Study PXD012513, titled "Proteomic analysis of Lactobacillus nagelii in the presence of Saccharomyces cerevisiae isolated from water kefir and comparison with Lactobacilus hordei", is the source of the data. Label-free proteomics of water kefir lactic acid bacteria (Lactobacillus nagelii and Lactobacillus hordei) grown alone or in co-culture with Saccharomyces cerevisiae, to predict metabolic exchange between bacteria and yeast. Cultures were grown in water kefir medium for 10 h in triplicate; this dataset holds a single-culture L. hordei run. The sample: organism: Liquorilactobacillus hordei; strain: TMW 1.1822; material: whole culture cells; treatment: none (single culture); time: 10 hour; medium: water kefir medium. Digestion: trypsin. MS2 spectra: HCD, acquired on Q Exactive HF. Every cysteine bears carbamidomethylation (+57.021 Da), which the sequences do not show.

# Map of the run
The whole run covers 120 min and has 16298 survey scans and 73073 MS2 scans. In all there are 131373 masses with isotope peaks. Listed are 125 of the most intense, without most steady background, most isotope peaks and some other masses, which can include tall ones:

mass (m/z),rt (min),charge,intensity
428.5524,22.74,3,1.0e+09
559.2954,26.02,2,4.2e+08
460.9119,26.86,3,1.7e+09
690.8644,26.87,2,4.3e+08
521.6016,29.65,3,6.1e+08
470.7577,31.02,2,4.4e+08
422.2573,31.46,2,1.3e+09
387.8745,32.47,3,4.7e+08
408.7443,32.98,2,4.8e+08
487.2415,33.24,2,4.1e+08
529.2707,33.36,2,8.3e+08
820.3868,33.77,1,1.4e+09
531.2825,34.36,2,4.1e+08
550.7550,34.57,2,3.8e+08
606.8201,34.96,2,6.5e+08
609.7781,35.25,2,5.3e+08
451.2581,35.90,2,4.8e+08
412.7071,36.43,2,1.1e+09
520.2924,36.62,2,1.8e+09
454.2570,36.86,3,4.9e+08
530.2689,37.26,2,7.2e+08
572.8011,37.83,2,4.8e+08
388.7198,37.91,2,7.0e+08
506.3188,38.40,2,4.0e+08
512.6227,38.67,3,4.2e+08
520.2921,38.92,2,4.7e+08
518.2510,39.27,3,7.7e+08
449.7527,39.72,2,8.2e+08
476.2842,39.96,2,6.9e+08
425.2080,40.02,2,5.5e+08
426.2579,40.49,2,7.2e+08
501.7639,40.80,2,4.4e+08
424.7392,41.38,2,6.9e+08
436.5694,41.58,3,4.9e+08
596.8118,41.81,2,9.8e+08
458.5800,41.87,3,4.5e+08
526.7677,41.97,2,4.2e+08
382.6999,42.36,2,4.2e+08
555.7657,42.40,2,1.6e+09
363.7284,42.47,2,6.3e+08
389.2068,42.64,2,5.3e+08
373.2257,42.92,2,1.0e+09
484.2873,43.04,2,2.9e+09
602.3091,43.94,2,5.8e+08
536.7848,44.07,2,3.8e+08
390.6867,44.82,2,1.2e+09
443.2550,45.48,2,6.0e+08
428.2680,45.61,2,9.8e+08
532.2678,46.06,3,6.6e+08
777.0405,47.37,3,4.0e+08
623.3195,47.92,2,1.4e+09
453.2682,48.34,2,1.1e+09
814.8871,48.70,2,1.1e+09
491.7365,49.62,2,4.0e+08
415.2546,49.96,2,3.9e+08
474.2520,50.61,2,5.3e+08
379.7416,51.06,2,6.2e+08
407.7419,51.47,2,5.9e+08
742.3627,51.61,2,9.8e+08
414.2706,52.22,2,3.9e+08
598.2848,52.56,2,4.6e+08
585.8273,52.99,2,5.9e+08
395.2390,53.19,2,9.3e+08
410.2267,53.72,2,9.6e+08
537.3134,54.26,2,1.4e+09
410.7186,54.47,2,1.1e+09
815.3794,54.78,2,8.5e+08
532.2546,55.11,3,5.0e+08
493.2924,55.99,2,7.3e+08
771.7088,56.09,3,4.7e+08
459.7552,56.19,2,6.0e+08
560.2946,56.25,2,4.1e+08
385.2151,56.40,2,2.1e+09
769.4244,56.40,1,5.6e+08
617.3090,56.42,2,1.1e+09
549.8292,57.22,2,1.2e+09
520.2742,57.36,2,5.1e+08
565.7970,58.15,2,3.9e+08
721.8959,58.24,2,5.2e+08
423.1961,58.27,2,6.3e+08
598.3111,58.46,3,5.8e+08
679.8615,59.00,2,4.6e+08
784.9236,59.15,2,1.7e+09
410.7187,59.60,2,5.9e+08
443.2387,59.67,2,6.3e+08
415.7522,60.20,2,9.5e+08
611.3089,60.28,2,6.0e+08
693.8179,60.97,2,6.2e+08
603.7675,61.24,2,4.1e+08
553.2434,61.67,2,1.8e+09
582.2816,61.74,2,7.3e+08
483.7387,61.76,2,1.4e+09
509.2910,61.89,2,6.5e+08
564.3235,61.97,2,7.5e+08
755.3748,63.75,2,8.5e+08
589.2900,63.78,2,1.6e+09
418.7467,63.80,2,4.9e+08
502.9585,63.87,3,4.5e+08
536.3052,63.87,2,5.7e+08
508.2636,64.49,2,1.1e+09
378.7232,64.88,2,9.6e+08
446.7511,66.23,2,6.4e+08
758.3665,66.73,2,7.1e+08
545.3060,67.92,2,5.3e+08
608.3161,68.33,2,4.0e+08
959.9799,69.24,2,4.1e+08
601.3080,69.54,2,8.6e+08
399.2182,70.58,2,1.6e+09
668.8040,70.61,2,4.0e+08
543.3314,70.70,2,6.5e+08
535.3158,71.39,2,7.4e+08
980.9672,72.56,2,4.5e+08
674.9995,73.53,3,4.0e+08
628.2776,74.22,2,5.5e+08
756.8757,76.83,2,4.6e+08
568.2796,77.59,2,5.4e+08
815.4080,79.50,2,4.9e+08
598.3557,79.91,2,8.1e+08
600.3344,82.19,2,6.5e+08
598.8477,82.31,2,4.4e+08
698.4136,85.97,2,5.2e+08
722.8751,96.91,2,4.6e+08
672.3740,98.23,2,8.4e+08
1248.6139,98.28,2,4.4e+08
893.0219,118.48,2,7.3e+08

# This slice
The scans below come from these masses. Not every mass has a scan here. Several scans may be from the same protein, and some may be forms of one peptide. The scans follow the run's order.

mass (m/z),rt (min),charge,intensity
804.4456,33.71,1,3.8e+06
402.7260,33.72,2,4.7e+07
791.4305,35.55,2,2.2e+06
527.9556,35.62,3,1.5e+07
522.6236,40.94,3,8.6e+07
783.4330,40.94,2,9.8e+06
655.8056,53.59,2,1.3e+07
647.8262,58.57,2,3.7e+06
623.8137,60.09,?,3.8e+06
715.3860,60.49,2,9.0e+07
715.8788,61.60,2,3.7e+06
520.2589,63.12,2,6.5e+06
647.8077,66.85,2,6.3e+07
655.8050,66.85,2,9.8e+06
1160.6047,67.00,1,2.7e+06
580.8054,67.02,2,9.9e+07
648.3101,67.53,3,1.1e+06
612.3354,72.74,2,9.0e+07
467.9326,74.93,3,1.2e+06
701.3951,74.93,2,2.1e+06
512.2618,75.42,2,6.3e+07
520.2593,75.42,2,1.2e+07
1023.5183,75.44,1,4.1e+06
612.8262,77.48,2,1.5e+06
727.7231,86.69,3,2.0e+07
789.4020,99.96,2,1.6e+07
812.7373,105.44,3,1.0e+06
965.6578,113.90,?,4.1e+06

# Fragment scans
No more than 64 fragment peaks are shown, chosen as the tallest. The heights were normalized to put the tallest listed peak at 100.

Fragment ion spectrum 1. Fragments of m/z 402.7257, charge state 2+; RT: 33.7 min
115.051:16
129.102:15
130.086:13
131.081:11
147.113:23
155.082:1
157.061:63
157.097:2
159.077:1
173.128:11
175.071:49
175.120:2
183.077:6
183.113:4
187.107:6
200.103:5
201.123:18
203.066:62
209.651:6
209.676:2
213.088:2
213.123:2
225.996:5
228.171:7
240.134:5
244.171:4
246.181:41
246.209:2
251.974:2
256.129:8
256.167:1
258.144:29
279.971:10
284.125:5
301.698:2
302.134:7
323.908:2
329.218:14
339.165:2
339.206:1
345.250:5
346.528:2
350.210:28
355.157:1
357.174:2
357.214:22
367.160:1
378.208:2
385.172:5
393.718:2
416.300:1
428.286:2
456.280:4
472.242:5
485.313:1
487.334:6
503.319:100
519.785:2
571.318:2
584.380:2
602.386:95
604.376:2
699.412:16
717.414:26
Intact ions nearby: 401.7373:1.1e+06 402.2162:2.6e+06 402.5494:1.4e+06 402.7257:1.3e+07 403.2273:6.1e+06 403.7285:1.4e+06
Candidates: {"SDVTGVVK": "confident, 99%"}
Annotated peaks:
mz,ion
129.102,y1-H2O
130.086,y1-NH3
131.081,internal TG-CO
147.113,y1
157.097,internal GV
159.077,internal TG
173.128,internal VT-CO
175.071,a2
183.113,internal VT-H2O
201.123,internal VT
203.066,b2
228.171,y2-H2O
240.134,internal VTG-H2O
246.181,y2
256.167,internal GVV
258.144,internal VTG
284.125,b3-H2O
301.698,y6++
302.134,b3
345.250,y3
357.214,internal VTGV
385.172,b4-H2O
393.718,p-H2O++
485.313,y5-H2O
503.319,y5
584.380,y6-H2O
602.386,y6
717.414,y7

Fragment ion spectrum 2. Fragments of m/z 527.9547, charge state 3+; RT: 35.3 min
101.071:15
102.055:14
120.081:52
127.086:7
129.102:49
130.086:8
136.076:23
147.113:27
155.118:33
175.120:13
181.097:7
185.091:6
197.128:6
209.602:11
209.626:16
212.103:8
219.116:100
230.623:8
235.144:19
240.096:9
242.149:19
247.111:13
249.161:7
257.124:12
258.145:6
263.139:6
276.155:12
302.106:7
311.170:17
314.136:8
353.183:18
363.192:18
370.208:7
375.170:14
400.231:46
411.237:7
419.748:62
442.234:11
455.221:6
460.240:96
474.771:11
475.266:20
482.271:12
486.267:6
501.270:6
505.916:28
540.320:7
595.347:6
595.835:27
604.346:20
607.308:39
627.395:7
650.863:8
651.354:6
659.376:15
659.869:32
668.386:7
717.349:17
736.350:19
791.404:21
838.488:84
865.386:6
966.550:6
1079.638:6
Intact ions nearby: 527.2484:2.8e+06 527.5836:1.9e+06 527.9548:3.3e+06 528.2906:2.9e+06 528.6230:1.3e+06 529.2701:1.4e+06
Candidates: {"M[Oxidation]VQQLQPNVKPQR": "confident, 99%"}
Annotated peaks:
mz,ion
101.071,imm. Q
175.120,y1
219.116,a2
247.111,b2
311.170,b3-CH4SO
370.208,internal QQL
375.170,b3
400.231,y3
411.237,y7-NH3++
419.748,y7++
475.266,y8-NH3++
540.320,y9++
595.835,y10-NH3++
604.346,y10++
627.395,y5
659.869,y11-NH3++
668.386,y11++
838.488,y7
966.550,y8
1079.638,y9

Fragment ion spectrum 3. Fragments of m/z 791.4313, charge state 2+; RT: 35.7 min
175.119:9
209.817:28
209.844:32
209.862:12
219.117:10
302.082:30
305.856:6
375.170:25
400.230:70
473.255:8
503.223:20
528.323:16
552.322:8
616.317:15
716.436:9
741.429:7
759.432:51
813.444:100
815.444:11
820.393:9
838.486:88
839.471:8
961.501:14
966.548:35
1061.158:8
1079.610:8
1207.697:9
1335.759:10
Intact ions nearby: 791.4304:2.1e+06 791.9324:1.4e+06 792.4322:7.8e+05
The same neutral mass as scan 2, at another charge and at about the same time. Shared peaks include scan 2's b3, y1, y3, y7 and y8.
Candidates: {"M[Oxidation]VQQLQPNVKPQR": "confident, 99%"}
Annotated peaks:
mz,ion
175.119,y1
219.117,a2
375.170,b3
400.230,y3
503.223,b4
528.323,y4
616.317,b5
741.429,y6
759.432,p-CH4SO++
838.486,y7
966.548,y8
1207.697,y10
1335.759,y11

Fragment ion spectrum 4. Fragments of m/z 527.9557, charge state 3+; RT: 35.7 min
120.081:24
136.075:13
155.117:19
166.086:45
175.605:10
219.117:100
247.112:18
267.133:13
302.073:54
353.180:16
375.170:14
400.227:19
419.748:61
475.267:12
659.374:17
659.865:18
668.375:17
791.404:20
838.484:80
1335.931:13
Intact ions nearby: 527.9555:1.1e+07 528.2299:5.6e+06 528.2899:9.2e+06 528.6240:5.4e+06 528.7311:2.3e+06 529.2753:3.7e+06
Same neutral mass as scan 3, at another charge and at about the same time. Recurring here: that scan's b3, y3 and y7.
Candidates: {"M[Oxidation]VQQLQPNVKPQR": "fairly confident, 90%"}
Annotated peaks:
mz,ion
219.117,a2
247.112,b2
375.170,b3
400.227,y3
419.748,y7++
475.267,y8-NH3++
659.865,y11-NH3++
668.375,y11++
838.484,y7

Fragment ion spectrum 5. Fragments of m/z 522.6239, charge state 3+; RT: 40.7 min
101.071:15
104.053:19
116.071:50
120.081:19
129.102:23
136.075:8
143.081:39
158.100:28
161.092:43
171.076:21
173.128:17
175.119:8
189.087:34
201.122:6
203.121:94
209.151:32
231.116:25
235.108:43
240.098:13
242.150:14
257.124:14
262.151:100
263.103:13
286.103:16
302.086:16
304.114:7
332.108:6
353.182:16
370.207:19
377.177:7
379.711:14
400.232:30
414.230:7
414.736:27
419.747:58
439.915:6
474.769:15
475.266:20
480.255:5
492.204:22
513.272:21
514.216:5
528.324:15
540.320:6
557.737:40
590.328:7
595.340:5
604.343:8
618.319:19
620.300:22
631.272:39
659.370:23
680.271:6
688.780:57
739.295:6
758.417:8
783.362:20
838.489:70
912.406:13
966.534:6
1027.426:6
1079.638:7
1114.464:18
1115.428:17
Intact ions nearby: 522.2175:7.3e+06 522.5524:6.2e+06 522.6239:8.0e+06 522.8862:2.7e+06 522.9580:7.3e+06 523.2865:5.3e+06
Compared with scan 2, the neutral mass is about 15.99 Da lighter. Shared peaks include scan 2's y1, y3, y7, y7++, y8, y9, y9++ and y10++. Moved by the same mass: that scan's b2 to 231.116.
Candidates: {"MVQQLQPNVKPQR": "confident, 99%"}
Annotated peaks:
mz,ion
101.071,imm. Q
104.053,imm. M
175.119,y1
203.121,a2
231.116,b2
370.207,internal QQL
400.232,y3
419.747,y7++
475.266,y8-NH3++
528.324,y4
540.320,y9++
604.343,y10++
838.489,y7
966.534,y8
1079.638,y9
Another precursor seems to contribute: STDFSDEYKDDSR (3+), giving b2 189.087, y2 262.151, b3 304.114, y3 377.177, y4 492.204, y5 620.300, y6 783.362, y7 912.406, y8 1027.426, y9 1114.464

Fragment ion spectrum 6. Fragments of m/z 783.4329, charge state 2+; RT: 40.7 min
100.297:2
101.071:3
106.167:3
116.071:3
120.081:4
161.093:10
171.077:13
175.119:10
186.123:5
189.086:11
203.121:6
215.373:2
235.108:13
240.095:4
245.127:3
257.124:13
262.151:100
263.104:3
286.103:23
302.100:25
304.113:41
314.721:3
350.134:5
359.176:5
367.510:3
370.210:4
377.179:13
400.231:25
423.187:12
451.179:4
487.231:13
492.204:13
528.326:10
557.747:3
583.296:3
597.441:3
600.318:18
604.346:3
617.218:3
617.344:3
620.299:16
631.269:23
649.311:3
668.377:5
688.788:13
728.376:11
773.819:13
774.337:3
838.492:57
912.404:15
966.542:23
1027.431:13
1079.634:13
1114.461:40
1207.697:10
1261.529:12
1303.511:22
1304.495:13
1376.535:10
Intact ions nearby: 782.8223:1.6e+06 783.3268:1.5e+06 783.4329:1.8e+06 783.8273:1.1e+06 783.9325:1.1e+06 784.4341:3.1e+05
Same neutral mass as scan 5, in a different charge state and at about the same time. The peaks in common include that scan's y1, y3, y4, y7, y8, y9 and y10++.
Candidates: {"MVQQLQPNVKPQR": "confident, 99%"}
Annotated peaks:
mz,ion
101.071,imm. Q
175.119,y1
203.121,a2
359.176,b3
370.210,internal QQL
400.231,y3
487.231,b4
528.326,y4
583.296,b5-NH3
600.318,b5
604.346,y10++
668.377,y11++
728.376,b6
838.492,y7
966.542,y8
1079.634,y9
1207.697,y10
Another precursor seems to contribute: STDFSDEYKDDSR (2+), giving b2 189.086, y2 262.151, b3 304.113, y3 377.179, b4 451.179, y4 492.204, y5 620.299, y7 912.404, y8 1027.431, y9 1114.461, y10 1261.529

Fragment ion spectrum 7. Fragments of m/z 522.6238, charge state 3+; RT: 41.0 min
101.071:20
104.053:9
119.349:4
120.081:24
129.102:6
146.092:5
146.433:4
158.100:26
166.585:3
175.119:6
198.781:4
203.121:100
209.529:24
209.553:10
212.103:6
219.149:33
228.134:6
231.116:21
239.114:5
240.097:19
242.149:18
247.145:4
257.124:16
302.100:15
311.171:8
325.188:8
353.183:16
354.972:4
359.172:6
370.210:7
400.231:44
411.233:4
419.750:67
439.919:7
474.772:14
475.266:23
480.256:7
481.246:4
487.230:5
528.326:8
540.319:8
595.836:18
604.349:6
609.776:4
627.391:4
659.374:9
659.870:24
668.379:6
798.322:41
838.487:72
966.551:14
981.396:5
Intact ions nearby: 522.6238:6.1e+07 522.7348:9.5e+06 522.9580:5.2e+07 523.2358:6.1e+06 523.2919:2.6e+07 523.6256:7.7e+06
The same precursor as scan 5 and at about the same time. Shared peaks include that scan's y1, y3, y4, y7, y7++, y8, y9++ and y10++.
Candidates: {"MVQQLQPNVKPQR": "confident, 99%"}
Annotated peaks:
mz,ion
101.071,imm. Q
104.053,imm. M
175.119,y1
203.121,a2
212.103,internal PN
228.134,internal VQ
231.116,b2
242.149,internal QL
257.124,internal QQ
311.171,internal PNV
359.172,b3
370.210,internal QQL
400.231,y3
411.233,y7-NH3++
419.750,y7++
475.266,y8-NH3++
487.230,b4
528.326,y4
540.319,y9++
595.836,y10-NH3++
604.349,y10++
627.391,y5
659.870,y11-NH3++
668.379,y11++
838.487,y7
966.551,y8

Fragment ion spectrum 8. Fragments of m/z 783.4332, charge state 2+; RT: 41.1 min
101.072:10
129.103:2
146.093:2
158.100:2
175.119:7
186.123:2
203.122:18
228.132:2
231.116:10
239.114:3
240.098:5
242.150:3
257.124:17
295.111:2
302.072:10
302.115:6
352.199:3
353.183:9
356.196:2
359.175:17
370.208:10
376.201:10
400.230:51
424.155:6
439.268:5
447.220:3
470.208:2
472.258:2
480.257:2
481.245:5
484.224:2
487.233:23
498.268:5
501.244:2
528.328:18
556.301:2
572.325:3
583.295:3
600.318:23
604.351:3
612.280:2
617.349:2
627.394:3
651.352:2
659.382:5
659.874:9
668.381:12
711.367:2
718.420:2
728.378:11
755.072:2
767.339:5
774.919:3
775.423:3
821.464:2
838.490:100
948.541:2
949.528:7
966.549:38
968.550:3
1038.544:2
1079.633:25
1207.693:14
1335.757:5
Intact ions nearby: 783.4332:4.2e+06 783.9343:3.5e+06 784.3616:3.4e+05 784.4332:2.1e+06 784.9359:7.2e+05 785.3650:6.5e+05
The same precursor as scan 6 and at about the same time. Shared peaks include that scan's y3, y4, y7, y8, y9, y10, y10++ and y11++.
Candidates: {"MVQQLQPNVKPQR": "confident, 99%"}
Annotated peaks:
mz,ion
101.072,imm. Q
175.119,y1
203.122,a2
228.132,internal VQ
231.116,b2
242.150,internal QL
257.124,internal QQ
356.196,internal VQQ
359.175,b3
370.208,internal QQL
400.230,y3
439.268,internal PNVK
470.208,b4-NH3
487.233,b4
498.268,internal QQLQ
528.328,y4
572.325,a5
583.295,b5-NH3
600.318,b5
604.351,y10++
627.394,y5
668.381,y11++
728.378,b6
774.919,p-NH3++
775.423,p-NH3++ isotope
821.464,y7-NH3
838.490,y7
949.528,y8-NH3
966.549,y8
1038.544,b9
1079.633,y9
1207.693,y10
1335.757,y11

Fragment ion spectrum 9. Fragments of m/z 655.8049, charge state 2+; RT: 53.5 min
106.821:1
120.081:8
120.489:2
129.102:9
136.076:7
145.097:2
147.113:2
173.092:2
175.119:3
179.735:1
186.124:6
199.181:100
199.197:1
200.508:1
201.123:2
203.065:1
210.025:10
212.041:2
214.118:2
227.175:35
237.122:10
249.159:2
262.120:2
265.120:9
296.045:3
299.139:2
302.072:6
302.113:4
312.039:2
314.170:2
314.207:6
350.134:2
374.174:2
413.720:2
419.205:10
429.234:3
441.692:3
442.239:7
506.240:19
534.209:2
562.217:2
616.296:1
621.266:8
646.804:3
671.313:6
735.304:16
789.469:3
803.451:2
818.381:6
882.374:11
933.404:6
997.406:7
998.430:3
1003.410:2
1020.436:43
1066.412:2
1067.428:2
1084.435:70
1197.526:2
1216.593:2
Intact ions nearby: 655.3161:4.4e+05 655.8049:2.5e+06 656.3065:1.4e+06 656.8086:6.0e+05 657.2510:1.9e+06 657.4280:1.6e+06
Candidates: {"LISDFNDSPM[Oxidation]R": "confident, 99%"}
Annotated peaks:
mz,ion
120.081,imm. F
175.119,y1
199.181,a2
201.123,internal IS
203.065,internal SD
227.175,b2
262.120,internal FN
314.207,b3
350.134,internal SDF
419.205,y3
429.234,b4
441.692,y7++
442.239,y4-CH4SO
506.240,y4
534.209,y9-NH3++
621.266,y5
646.804,p-H2O++
671.313,y6-CH4SO
735.304,y6
818.381,y7-CH4SO
882.374,y7
933.404,y8-CH4SO
997.406,y8
1020.436,y9-CH4SO
1084.435,y9
1197.526,y10

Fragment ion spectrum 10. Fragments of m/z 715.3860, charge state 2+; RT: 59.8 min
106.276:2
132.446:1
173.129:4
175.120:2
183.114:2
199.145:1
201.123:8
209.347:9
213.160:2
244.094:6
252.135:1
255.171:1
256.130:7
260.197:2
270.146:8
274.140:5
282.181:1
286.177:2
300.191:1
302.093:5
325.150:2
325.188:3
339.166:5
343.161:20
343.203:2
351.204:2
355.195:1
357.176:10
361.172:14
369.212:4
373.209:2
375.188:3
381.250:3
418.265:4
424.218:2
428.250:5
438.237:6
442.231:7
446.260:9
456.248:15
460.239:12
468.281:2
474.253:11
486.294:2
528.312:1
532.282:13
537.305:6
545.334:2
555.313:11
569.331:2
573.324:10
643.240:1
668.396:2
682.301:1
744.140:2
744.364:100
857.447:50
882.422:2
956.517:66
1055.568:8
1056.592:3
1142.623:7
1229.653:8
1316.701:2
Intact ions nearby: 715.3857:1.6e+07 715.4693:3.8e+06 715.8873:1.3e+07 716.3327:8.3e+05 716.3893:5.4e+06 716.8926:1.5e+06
Candidates: {"ISSSVVLPDNAATR": "confident, 99%"}
Annotated peaks:
mz,ion
173.129,a2
175.120,y1
183.114,b2-H2O
199.145,internal VV
201.123,b2
213.160,internal VL
256.130,internal SSV-H2O
270.146,b3-H2O
274.140,internal SSV
286.177,internal SVV
357.176,b4-H2O
361.172,internal SSSV
373.209,internal SSVV
375.188,b4
446.260,a5
456.248,b5-H2O
474.253,b5
532.282,y5
555.313,b6-H2O
573.324,b6
668.396,b7-H2O
744.364,y7
857.447,y8
956.517,y9
1055.568,y10
1142.623,y11
1229.653,y12
1316.701,y13

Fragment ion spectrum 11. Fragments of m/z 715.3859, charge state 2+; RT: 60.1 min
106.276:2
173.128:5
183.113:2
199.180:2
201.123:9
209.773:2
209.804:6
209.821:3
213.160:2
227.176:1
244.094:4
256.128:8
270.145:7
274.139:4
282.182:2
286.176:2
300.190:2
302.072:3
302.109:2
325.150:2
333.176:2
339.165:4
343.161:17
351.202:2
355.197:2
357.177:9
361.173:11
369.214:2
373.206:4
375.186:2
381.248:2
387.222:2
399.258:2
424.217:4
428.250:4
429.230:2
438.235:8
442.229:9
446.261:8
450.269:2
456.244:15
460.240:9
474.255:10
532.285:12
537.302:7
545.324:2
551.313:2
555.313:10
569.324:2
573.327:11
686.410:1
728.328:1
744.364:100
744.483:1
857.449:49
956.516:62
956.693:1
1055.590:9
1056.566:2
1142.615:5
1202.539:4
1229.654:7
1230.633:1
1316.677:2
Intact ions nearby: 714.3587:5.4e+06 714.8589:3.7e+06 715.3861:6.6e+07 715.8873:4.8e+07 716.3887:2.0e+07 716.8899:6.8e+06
Same precursor as scan 10 and at about the same time. Recurring here: scan 10's y5, y7, y8, y9, y10, y11, y12 and y13.
Candidates: {"ISSSVVLPDNAATR": "confident, 99%"}
Annotated peaks:
mz,ion
173.128,a2
183.113,b2-H2O
201.123,b2
213.160,internal VL
256.128,internal SSV-H2O
270.145,b3-H2O
274.139,internal SSV
286.176,internal SVV
357.177,b4-H2O
361.173,internal SSSV
373.206,internal SSVV
375.186,b4
399.258,internal SVVL
429.230,y8++
446.261,a5
456.244,b5-H2O
474.255,b5
532.285,y5
555.313,b6-H2O
573.327,b6
686.410,b7
744.364,y7
857.449,y8
956.516,y9
1055.590,y10
1142.615,y11
1229.654,y12
1316.677,y13

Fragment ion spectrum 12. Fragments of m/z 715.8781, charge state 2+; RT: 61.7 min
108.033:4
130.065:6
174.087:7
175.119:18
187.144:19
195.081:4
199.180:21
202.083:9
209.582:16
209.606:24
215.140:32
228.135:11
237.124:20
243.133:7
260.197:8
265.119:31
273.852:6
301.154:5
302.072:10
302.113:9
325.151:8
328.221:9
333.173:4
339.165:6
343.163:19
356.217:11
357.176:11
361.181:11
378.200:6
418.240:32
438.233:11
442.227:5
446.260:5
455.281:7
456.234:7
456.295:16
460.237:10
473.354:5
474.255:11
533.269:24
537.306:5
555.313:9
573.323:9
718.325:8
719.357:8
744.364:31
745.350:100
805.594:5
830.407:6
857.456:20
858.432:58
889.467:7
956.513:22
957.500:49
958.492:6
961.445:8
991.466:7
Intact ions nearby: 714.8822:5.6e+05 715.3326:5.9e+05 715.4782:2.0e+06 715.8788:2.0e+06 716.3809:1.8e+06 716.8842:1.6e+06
Relative to scan 10, this peptide measures about 0.98 Da heavier. Shared peaks include scan 10's b5, b6 and y1. Shifted by that mass: that scan's y5 to 533.269, y7 to 745.350, y8 to 858.432, y9 to 957.500.
Candidates: {"ISSSVVLPDN[Deamidated]AATR": "fairly confident, 90%"}
Annotated peaks:
mz,ion
175.119,y1
357.176,b4-H2O
418.240,y4
446.260,a5
474.255,b5
533.269,y5
555.313,b6-H2O
573.323,b6
745.350,y7
858.432,y8
957.500,y9

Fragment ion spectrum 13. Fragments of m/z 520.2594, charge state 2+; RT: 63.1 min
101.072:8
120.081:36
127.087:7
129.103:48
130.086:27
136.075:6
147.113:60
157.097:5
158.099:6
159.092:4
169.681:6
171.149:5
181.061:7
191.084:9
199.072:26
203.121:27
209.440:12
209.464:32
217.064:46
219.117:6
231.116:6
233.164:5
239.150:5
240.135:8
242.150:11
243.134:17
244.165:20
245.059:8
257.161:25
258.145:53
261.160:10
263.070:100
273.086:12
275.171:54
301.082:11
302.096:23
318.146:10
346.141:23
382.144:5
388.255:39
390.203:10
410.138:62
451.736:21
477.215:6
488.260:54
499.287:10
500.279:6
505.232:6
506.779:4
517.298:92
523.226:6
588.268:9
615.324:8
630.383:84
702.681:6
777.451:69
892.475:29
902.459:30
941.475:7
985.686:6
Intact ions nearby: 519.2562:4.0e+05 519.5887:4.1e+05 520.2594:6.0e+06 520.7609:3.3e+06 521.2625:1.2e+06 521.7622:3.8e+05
Candidates: {"M[Oxidation]DFIEIQK": "confident, 99%"}
Annotated peaks:
mz,ion
101.072,imm. Q
120.081,imm. F
129.103,y1-H2O
130.086,y1-NH3
147.113,y1
199.072,b2-CH4SO
233.164,internal FI-CO
242.150,internal IQ
243.134,internal IE
245.059,b2-H2O
257.161,y2-H2O
258.145,y2-NH3
261.160,internal FI
263.070,b2
275.171,y2
346.141,b3-CH4SO
382.144,a3
388.255,y3
390.203,internal FIE
410.138,b3
488.260,p-CH4SO++
499.287,y4-H2O
505.232,internal DFIE
517.298,y4
523.226,b4
588.268,b5-CH4SO
630.383,y5
777.451,y6
892.475,y7

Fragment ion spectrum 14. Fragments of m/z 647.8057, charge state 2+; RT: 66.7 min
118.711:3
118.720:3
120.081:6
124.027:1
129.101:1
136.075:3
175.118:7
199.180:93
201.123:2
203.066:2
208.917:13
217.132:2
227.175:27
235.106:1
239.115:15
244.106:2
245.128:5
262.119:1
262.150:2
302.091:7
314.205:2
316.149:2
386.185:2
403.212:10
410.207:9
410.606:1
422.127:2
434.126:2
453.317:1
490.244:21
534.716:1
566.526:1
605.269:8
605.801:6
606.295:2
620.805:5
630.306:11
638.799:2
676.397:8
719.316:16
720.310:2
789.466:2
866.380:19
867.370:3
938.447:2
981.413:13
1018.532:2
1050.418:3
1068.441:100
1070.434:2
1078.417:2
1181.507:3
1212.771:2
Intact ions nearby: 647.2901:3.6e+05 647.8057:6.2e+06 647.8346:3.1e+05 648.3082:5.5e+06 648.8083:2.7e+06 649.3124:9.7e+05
Relative to scan 9, the neutral mass is about 16.00 Da lighter. The peaks in common include scan 9's b2, b3 and y1. Shifted by that mass: that scan's y3 to 403.212, y4 to 490.244, y5 to 605.269, y6 to 719.316, y7 to 866.380.
Candidates: {"LISDFNDSPMR": "confident, 99%"}
Annotated peaks:
mz,ion
120.081,imm. F
175.118,y1
199.180,a2
201.123,internal IS
203.066,internal SD
227.175,b2
262.119,internal FN
314.205,b3
316.149,internal ISD
386.185,y3-NH3
403.212,y3
490.244,y4
534.716,y9++
605.269,y5
638.799,p-H2O++
719.316,y6
866.380,y7
981.413,y8
1050.418,y9-H2O
1068.441,y9
1181.507,y10

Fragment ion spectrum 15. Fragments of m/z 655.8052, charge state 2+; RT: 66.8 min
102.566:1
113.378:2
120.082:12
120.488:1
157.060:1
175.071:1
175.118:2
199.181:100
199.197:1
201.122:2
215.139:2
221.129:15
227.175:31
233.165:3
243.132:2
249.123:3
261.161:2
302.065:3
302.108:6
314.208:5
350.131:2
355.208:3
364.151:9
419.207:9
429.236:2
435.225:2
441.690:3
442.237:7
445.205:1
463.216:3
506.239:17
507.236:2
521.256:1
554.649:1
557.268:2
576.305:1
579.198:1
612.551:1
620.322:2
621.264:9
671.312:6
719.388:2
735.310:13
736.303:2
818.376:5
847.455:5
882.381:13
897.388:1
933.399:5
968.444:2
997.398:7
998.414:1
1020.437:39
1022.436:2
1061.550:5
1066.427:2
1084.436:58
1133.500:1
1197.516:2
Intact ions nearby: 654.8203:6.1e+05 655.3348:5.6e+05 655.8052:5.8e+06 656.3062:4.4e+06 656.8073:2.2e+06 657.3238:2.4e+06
Same precursor as scan 9, but 13 min later. The peaks in common include that scan's y4, y5, y6, y7, y7++, y8, y9 and y10.
Candidates: {"LISDFNDSPM[Oxidation]R": "confident, 99%"}
Annotated peaks:
mz,ion
120.082,imm. F
175.118,y1
199.181,a2
201.122,internal IS
227.175,b2
314.208,b3
355.208,y3-CH4SO
419.207,y3
429.236,b4
441.690,y7++
506.239,y4
557.268,y5-CH4SO
576.305,b5
621.264,y5
671.312,y6-CH4SO
735.310,y6
818.376,y7-CH4SO
882.381,y7
997.398,y8
1020.437,y9-CH4SO
1066.427,y9-H2O
1084.436,y9
1197.516,y10
Another precursor seems to contribute: TFDVQVVSDTAK (2+), giving b2 249.123, b3 364.151, b4 463.216, y5 521.256, y6 620.322, y8 847.455, y10 1061.550

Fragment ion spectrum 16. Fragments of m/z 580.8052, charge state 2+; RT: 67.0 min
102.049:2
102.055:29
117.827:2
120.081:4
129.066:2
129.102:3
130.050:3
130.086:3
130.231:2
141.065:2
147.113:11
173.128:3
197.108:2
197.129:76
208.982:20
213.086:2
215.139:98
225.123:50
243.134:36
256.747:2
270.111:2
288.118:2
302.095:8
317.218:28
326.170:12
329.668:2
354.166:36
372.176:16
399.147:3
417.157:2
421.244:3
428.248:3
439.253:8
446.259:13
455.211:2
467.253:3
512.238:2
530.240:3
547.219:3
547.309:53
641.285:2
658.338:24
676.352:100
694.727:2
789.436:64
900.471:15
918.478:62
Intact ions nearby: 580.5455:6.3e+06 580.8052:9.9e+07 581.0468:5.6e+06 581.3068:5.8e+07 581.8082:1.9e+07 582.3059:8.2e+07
Candidates: {"ELEIETEGLK": "confident, 99%"}
Annotated peaks:
mz,ion
102.055,a1
129.102,y1-H2O
130.086,y1-NH3
147.113,y1
215.139,a2
225.123,b2-H2O
243.134,b2
288.118,internal TEG
317.218,y3
354.166,b3-H2O
372.176,b3
428.248,y4-H2O
446.259,y4
467.253,b4-H2O
547.309,y5
658.338,y6-H2O
676.352,y6
789.436,y7
900.471,y8-H2O
918.478,y8

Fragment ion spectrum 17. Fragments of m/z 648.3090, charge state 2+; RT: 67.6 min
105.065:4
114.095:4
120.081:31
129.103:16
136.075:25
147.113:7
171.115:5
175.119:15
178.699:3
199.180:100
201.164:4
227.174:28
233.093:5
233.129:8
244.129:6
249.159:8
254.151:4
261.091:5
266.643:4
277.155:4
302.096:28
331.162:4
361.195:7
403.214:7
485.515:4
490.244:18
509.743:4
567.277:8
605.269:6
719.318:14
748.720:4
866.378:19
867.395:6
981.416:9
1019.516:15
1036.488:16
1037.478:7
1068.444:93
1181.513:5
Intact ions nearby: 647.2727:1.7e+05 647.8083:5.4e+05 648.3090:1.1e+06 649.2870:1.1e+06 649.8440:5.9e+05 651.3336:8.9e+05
Candidates: {"LISDFNDSPMR via the M+1 peak": "confident, 99%"}
Annotated peaks:
mz,ion
120.081,imm. F
175.119,y1
199.180,a2
227.174,b2
403.214,y3
490.244,y4
605.269,y5
719.318,y6
866.378,y7
981.416,y8
1068.444,y9
1181.513,y10

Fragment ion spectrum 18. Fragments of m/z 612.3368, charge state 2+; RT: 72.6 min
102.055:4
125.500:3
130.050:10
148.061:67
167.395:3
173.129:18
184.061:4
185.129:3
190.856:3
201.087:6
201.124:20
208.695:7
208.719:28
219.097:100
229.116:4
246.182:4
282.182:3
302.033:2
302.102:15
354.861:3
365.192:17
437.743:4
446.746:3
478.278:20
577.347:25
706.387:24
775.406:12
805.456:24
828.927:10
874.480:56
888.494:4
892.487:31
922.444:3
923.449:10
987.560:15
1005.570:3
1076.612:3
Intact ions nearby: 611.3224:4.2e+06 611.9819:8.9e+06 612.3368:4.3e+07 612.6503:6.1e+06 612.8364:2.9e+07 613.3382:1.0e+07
Candidates: {"INHLVEVSIAE": "confident, 99%"}
Annotated peaks:
mz,ion
102.055,imm. E
130.050,y1-H2O
148.061,y1
173.129,internal SI-CO
185.129,internal IA
201.087,y2-H2O
201.124,internal SI
219.097,y2
229.116,internal VE
365.192,b3
437.743,b8-H2O++
446.746,b8++
478.278,b4
577.347,b5
706.387,b6
805.456,b7
874.480,b8-H2O
892.487,b8
987.560,b9-H2O
1005.570,b9
1076.612,b10

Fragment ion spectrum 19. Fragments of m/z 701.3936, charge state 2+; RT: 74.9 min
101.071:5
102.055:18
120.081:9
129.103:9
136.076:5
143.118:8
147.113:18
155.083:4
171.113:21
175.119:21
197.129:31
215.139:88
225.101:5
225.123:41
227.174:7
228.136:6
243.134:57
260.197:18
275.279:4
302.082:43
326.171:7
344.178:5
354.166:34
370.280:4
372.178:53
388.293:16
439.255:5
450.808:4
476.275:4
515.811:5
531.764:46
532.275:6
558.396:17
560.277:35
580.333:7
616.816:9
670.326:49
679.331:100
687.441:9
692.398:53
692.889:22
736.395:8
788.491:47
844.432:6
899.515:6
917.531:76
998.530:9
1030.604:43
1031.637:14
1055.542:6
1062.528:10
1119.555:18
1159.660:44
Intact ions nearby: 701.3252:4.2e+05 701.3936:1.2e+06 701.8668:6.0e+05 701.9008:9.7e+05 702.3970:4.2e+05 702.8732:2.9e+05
Relative to scan 16, the neutral mass is about 241.18 Da heavier. The peaks in common include that scan's b2, b3 and y1. Moved by the same mass: that scan's y3 to 558.396 (y5 here), y4 to 687.441 (y6 here), y5 to 788.491 (y7 here), y6 to 917.531 (y8 here), y8 to 1159.660 (y10 here).
Candidates: {"ELEIETEGLKLK": "confident, 99%"}
Annotated peaks:
mz,ion
102.055,a1
129.103,y1-H2O
143.118,internal GL-CO
147.113,y1
171.113,internal GL
215.139,a2
225.123,b2-H2O
243.134,b2
260.197,y2
344.178,a3
354.166,b3-H2O
370.280,y3-H2O
372.178,b3
388.293,y3
515.811,y9++
558.396,y5
580.333,y10++
687.441,y6
692.889,p-NH3++
788.491,y7
899.515,y8-H2O
917.531,y8
1159.660,y10

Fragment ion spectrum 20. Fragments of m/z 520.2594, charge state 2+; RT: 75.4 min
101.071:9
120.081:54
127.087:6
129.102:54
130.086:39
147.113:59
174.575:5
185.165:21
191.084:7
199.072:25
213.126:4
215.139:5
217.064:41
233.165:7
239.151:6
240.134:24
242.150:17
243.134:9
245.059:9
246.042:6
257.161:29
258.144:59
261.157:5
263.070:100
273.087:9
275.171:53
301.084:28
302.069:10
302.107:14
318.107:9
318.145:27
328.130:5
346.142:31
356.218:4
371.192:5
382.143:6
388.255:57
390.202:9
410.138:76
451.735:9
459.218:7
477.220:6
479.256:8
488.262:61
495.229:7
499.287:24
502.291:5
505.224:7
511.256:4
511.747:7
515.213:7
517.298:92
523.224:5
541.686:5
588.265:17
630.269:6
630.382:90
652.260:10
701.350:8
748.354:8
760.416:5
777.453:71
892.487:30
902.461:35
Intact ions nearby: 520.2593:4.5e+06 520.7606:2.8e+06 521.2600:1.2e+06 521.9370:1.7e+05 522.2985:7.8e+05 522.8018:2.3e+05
Same precursor as scan 13, but 12 min later. Recurring here: scan 13's b3, b4, y1, y2, y3, y4, y5 and y6.
Candidates: {"M[Oxidation]DFIEIQK": "confident, 99%"}
Annotated peaks:
mz,ion
101.071,imm. Q
120.081,imm. F
129.102,y1-H2O
130.086,y1-NH3
147.113,y1
199.072,b2-CH4SO
215.139,internal IE-CO
233.165,internal FI-CO
242.150,internal IQ
243.134,internal IE
245.059,b2-H2O
257.161,y2-H2O
258.144,y2-NH3
261.157,internal FI
263.070,b2
275.171,y2
346.142,b3-CH4SO
356.218,internal IEI
371.192,internal EIQ
382.143,a3
388.255,y3
390.202,internal FIE
410.138,b3
488.262,p-CH4SO++
495.229,a4
499.287,y4-H2O
511.256,p-H2O++
511.747,p-NH3++
517.298,y4
523.224,b4
588.265,b5-CH4SO
630.382,y5
652.260,b5
701.350,b6-CH4SO
760.416,y6-NH3
777.453,y6

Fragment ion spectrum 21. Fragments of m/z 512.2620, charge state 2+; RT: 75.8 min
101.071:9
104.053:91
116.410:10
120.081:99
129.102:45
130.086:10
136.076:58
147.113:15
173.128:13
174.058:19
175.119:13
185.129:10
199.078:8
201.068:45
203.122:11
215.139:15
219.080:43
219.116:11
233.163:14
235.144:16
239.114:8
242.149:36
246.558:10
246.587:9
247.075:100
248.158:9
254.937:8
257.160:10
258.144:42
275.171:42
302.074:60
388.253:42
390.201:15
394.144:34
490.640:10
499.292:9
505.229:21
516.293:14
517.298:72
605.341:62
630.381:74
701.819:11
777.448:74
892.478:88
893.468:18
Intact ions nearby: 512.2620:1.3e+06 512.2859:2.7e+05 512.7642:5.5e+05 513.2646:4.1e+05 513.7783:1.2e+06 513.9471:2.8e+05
Relative to scan 13, the neutral mass is about 15.99 Da lighter. Shared peaks include that scan's y1, y2, y3, y4, y5, y6 and y7. Shifted by that mass: that scan's b2 to 247.075, b3 to 394.144.
Candidates: {"MDFIEIQK": "confident, 99%"}
Annotated peaks:
mz,ion
101.071,imm. Q
104.053,imm. M
120.081,imm. F
129.102,y1-H2O
130.086,y1-NH3
147.113,y1
219.080,a2
242.149,internal IQ
247.075,b2
257.160,y2-H2O
258.144,y2-NH3
275.171,y2
388.253,y3
390.201,internal FIE
394.144,b3
499.292,y4-H2O
505.229,internal DFIE
517.298,y4
630.381,y5
777.448,y6
892.478,y7

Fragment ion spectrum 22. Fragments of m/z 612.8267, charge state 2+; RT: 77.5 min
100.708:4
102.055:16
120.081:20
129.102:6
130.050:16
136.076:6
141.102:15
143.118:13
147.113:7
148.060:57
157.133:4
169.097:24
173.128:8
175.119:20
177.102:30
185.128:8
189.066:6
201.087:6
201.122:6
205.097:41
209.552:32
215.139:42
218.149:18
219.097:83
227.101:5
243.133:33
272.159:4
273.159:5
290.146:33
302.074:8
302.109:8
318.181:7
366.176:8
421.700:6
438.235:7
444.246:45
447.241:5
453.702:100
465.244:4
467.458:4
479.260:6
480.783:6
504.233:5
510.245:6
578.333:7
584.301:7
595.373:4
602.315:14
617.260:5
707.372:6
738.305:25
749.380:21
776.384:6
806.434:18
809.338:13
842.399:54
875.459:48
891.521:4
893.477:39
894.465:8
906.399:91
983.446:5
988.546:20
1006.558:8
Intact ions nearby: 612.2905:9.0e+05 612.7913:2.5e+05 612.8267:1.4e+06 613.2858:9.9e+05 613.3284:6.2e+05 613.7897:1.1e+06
Against scan 18, the neutral mass is about 0.98 Da heavier. The peaks in common include that scan's y1 and y2. Shifted by that mass: scan 18's b3 to 366.176, b4 to 479.260, b5 to 578.333, b6 to 707.372, b7 to 806.434.
Candidates: {"IN[Deamidated]HLVEVSIAE": "fairly confident, 95%"}
Annotated peaks:
mz,ion
102.055,imm. E
130.050,y1-H2O
148.060,y1
201.087,y2-H2O
201.122,a2
219.097,y2
272.159,internal SIA
366.176,b3
438.235,b8-H2O++
447.241,b8++
465.244,internal N[Deamidated]HLV
479.260,b4
578.333,b5
707.372,b6
806.434,b7
875.459,b8-H2O
893.477,b8
988.546,b9-H2O
1006.558,b9

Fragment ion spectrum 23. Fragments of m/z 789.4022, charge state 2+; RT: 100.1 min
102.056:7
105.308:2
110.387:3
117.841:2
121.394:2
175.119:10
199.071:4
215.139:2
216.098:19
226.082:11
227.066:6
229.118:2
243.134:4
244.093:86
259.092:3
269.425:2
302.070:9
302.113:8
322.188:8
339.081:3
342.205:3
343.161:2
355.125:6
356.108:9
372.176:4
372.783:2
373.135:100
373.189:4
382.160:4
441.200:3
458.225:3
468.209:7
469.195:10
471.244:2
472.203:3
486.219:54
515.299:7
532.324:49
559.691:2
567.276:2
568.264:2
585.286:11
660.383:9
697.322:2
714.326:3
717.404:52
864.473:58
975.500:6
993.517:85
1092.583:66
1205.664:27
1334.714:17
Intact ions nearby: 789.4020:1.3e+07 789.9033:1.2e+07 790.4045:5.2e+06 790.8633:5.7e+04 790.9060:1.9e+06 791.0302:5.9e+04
Candidates: {"NEELVEFGQPLFR": "confident, 99%"}
Annotated peaks:
mz,ion
102.056,imm. E
175.119,y1
215.139,internal EL-CO
216.098,a2
226.082,b2-H2O
227.066,b2-NH3
229.118,internal VE
243.134,internal EL
244.093,b2
259.092,internal EE
322.188,y2
342.205,internal ELV
355.125,b3-H2O
356.108,b3-NH3
372.176,internal EEL
373.135,b3
458.225,a4
468.209,b4-H2O
469.195,b4-NH3
471.244,internal EELV
486.219,b4
515.299,y4-NH3
532.324,y4
567.276,b5-H2O
568.264,b5-NH3
585.286,b5
660.383,y5
714.326,b6
717.404,y6
864.473,y7
975.500,y8-H2O
993.517,y8
1092.583,y9
1205.664,y10
1334.714,y11

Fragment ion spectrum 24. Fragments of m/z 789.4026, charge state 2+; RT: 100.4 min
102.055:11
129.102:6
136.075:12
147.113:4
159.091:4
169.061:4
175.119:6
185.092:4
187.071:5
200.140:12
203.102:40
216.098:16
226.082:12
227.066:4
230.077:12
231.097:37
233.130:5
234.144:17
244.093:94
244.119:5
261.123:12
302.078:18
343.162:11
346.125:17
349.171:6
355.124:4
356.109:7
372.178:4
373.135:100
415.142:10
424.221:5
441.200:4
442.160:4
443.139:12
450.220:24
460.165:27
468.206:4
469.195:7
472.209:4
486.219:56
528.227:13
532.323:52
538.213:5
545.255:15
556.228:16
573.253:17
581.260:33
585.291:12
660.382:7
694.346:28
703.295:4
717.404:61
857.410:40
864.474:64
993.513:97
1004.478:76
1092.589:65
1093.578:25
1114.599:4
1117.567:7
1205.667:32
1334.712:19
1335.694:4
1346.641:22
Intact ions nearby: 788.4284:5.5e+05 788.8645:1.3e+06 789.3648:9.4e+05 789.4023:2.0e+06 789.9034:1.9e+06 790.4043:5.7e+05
The same precursor as scan 23 and at about the same time. Recurring here: that scan's y4, y5, y6, y7, y8, y9, y10 and y11.
Candidates: {"NEELVEFGQPLFR": "confident, 99%"}
Annotated peaks:
mz,ion
102.055,imm. E
175.119,y1
216.098,a2
226.082,b2-H2O
227.066,b2-NH3
244.093,b2
355.124,b3-H2O
356.109,b3-NH3
372.178,internal EEL
373.135,b3
468.206,b4-H2O
469.195,b4-NH3
486.219,b4
532.323,y4
585.291,b5
660.382,y5
717.404,y6
864.474,y7
993.513,y8
1092.589,y9
1205.667,y10
1334.712,y11
Another precursor seems to contribute: TEDNIFYIMTDSK (2+), giving y1 147.113, b2 231.097, y2 234.144, b3 346.125, y3 349.171, y4 450.220, b4 460.165, b5 573.253, y5 581.260, y6 694.346, y7 857.410, y8 1004.478

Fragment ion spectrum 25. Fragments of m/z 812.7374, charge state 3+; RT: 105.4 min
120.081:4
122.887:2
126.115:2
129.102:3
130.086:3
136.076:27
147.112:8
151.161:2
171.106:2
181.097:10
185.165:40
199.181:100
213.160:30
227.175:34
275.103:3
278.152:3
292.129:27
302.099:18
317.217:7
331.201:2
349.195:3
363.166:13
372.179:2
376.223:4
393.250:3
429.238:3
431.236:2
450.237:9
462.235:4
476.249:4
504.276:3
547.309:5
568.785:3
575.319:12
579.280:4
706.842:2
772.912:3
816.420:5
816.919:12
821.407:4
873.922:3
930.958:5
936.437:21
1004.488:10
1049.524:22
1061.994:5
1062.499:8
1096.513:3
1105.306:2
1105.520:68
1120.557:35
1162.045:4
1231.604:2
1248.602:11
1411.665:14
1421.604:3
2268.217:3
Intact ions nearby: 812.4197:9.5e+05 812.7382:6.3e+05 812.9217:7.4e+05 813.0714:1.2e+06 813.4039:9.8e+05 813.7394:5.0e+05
Compared with scan 16, the neutral mass is about 1275.59 Da heavier. Recurring here: that scan's y1, y3 and y5.
Candidates: {"LISDFNDSPMRELEIETEGLK": "confident, 99%"}
Annotated peaks:
mz,ion
120.081,imm. F
129.102,y1-H2O
130.086,y1-NH3
147.112,y1
199.181,a2
227.175,b2
317.217,y3
372.179,internal ELE
429.238,b4
547.309,y5
772.912,y13++
816.420,y14++
873.922,y15++
930.958,y16++
936.437,b16-H2O++
1004.488,y17++
1061.994,y18++
1062.499,y18++ isotope
1096.513,y19-H2O++
1105.520,y19++
1162.045,y20++

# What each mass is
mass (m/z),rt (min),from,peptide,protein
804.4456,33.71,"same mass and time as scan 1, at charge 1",SDVTGVVK,Biotin carboxyl carrier protein of acetyl-CoA carboxylase (A0A3Q8CBQ7)
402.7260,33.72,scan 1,SDVTGVVK,Biotin carboxyl carrier protein of acetyl-CoA carboxylase (A0A3Q8CBQ7)
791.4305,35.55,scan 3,M[Oxidation]VQQLQPNVKPQR,Biotin carboxyl carrier protein of acetyl-CoA carboxylase (A0A3Q8CBQ7)
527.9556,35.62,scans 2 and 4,M[Oxidation]VQQLQPNVKPQR,Biotin carboxyl carrier protein of acetyl-CoA carboxylase (A0A3Q8CBQ7)
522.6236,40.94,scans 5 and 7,MVQQLQPNVKPQR,Biotin carboxyl carrier protein of acetyl-CoA carboxylase (A0A3Q8CBQ7)
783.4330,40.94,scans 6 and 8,MVQQLQPNVKPQR,Biotin carboxyl carrier protein of acetyl-CoA carboxylase (A0A3Q8CBQ7)
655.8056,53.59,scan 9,LISDFNDSPM[Oxidation]R,Biotin carboxyl carrier protein of acetyl-CoA carboxylase (A0A3Q8CBQ7)
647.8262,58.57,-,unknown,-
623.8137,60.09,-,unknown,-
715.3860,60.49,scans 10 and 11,ISSSVVLPDNAATR,rpmD
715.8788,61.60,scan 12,ISSSVVLPDN[Deamidated]AATR,rpmD
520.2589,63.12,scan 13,M[Oxidation]DFIEIQK,Biotin carboxyl carrier protein of acetyl-CoA carboxylase (A0A3Q8CBQ7)
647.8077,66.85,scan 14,LISDFNDSPMR,Biotin carboxyl carrier protein of acetyl-CoA carboxylase (A0A3Q8CBQ7)
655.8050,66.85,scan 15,LISDFNDSPM[Oxidation]R,Biotin carboxyl carrier protein of acetyl-CoA carboxylase (A0A3Q8CBQ7)
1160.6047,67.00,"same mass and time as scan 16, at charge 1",ELEIETEGLK,Biotin carboxyl carrier protein of acetyl-CoA carboxylase (A0A3Q8CBQ7)
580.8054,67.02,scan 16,ELEIETEGLK,Biotin carboxyl carrier protein of acetyl-CoA carboxylase (A0A3Q8CBQ7)
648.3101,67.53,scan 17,LISDFNDSPMR via the M+1 peak,Biotin carboxyl carrier protein of acetyl-CoA carboxylase (A0A3Q8CBQ7)
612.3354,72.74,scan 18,INHLVEVSIAE,rpmD
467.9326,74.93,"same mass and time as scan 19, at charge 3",ELEIETEGLKLK,Biotin carboxyl carrier protein of acetyl-CoA carboxylase (A0A3Q8CBQ7)
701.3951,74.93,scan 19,ELEIETEGLKLK,Biotin carboxyl carrier protein of acetyl-CoA carboxylase (A0A3Q8CBQ7)
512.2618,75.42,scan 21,MDFIEIQK,Biotin carboxyl carrier protein of acetyl-CoA carboxylase (A0A3Q8CBQ7)
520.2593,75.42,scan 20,M[Oxidation]DFIEIQK,Biotin carboxyl carrier protein of acetyl-CoA carboxylase (A0A3Q8CBQ7)
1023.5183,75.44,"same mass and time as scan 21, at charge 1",MDFIEIQK,Biotin carboxyl carrier protein of acetyl-CoA carboxylase (A0A3Q8CBQ7)
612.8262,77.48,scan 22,IN[Deamidated]HLVEVSIAE,rpmD
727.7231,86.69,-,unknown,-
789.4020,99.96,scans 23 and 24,NEELVEFGQPLFR,Biotin carboxyl carrier protein of acetyl-CoA carboxylase (A0A3Q8CBQ7)
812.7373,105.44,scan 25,LISDFNDSPMRELEIETEGLK,Biotin carboxyl carrier protein of acetyl-CoA carboxylase (A0A3Q8CBQ7)
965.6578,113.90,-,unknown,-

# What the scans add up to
- Scans 1, 2, 3, 4, 5, 6, 7, 8, 9, 13, 14, 15, 16, 17, 19, 20, 21, 23, 24 and 25: 8 peptides of Biotin carboxyl carrier protein of acetyl-CoA carboxylase (BSQ49_03620, A0A3Q8CBQ7, Liquorilactobacillus hordei). These scans cover residues 1-31, 41-53, 124-131 and 137-149 of its 153 residues.
- Scans 10, 11, 12, 18 and 22: 2 peptides of Large ribosomal subunit protein uL30 (rpmD, A0A3Q8CC62, Liquorilactobacillus hordei). These scans cover residues 31-44 and 50-60 of its 60 residues.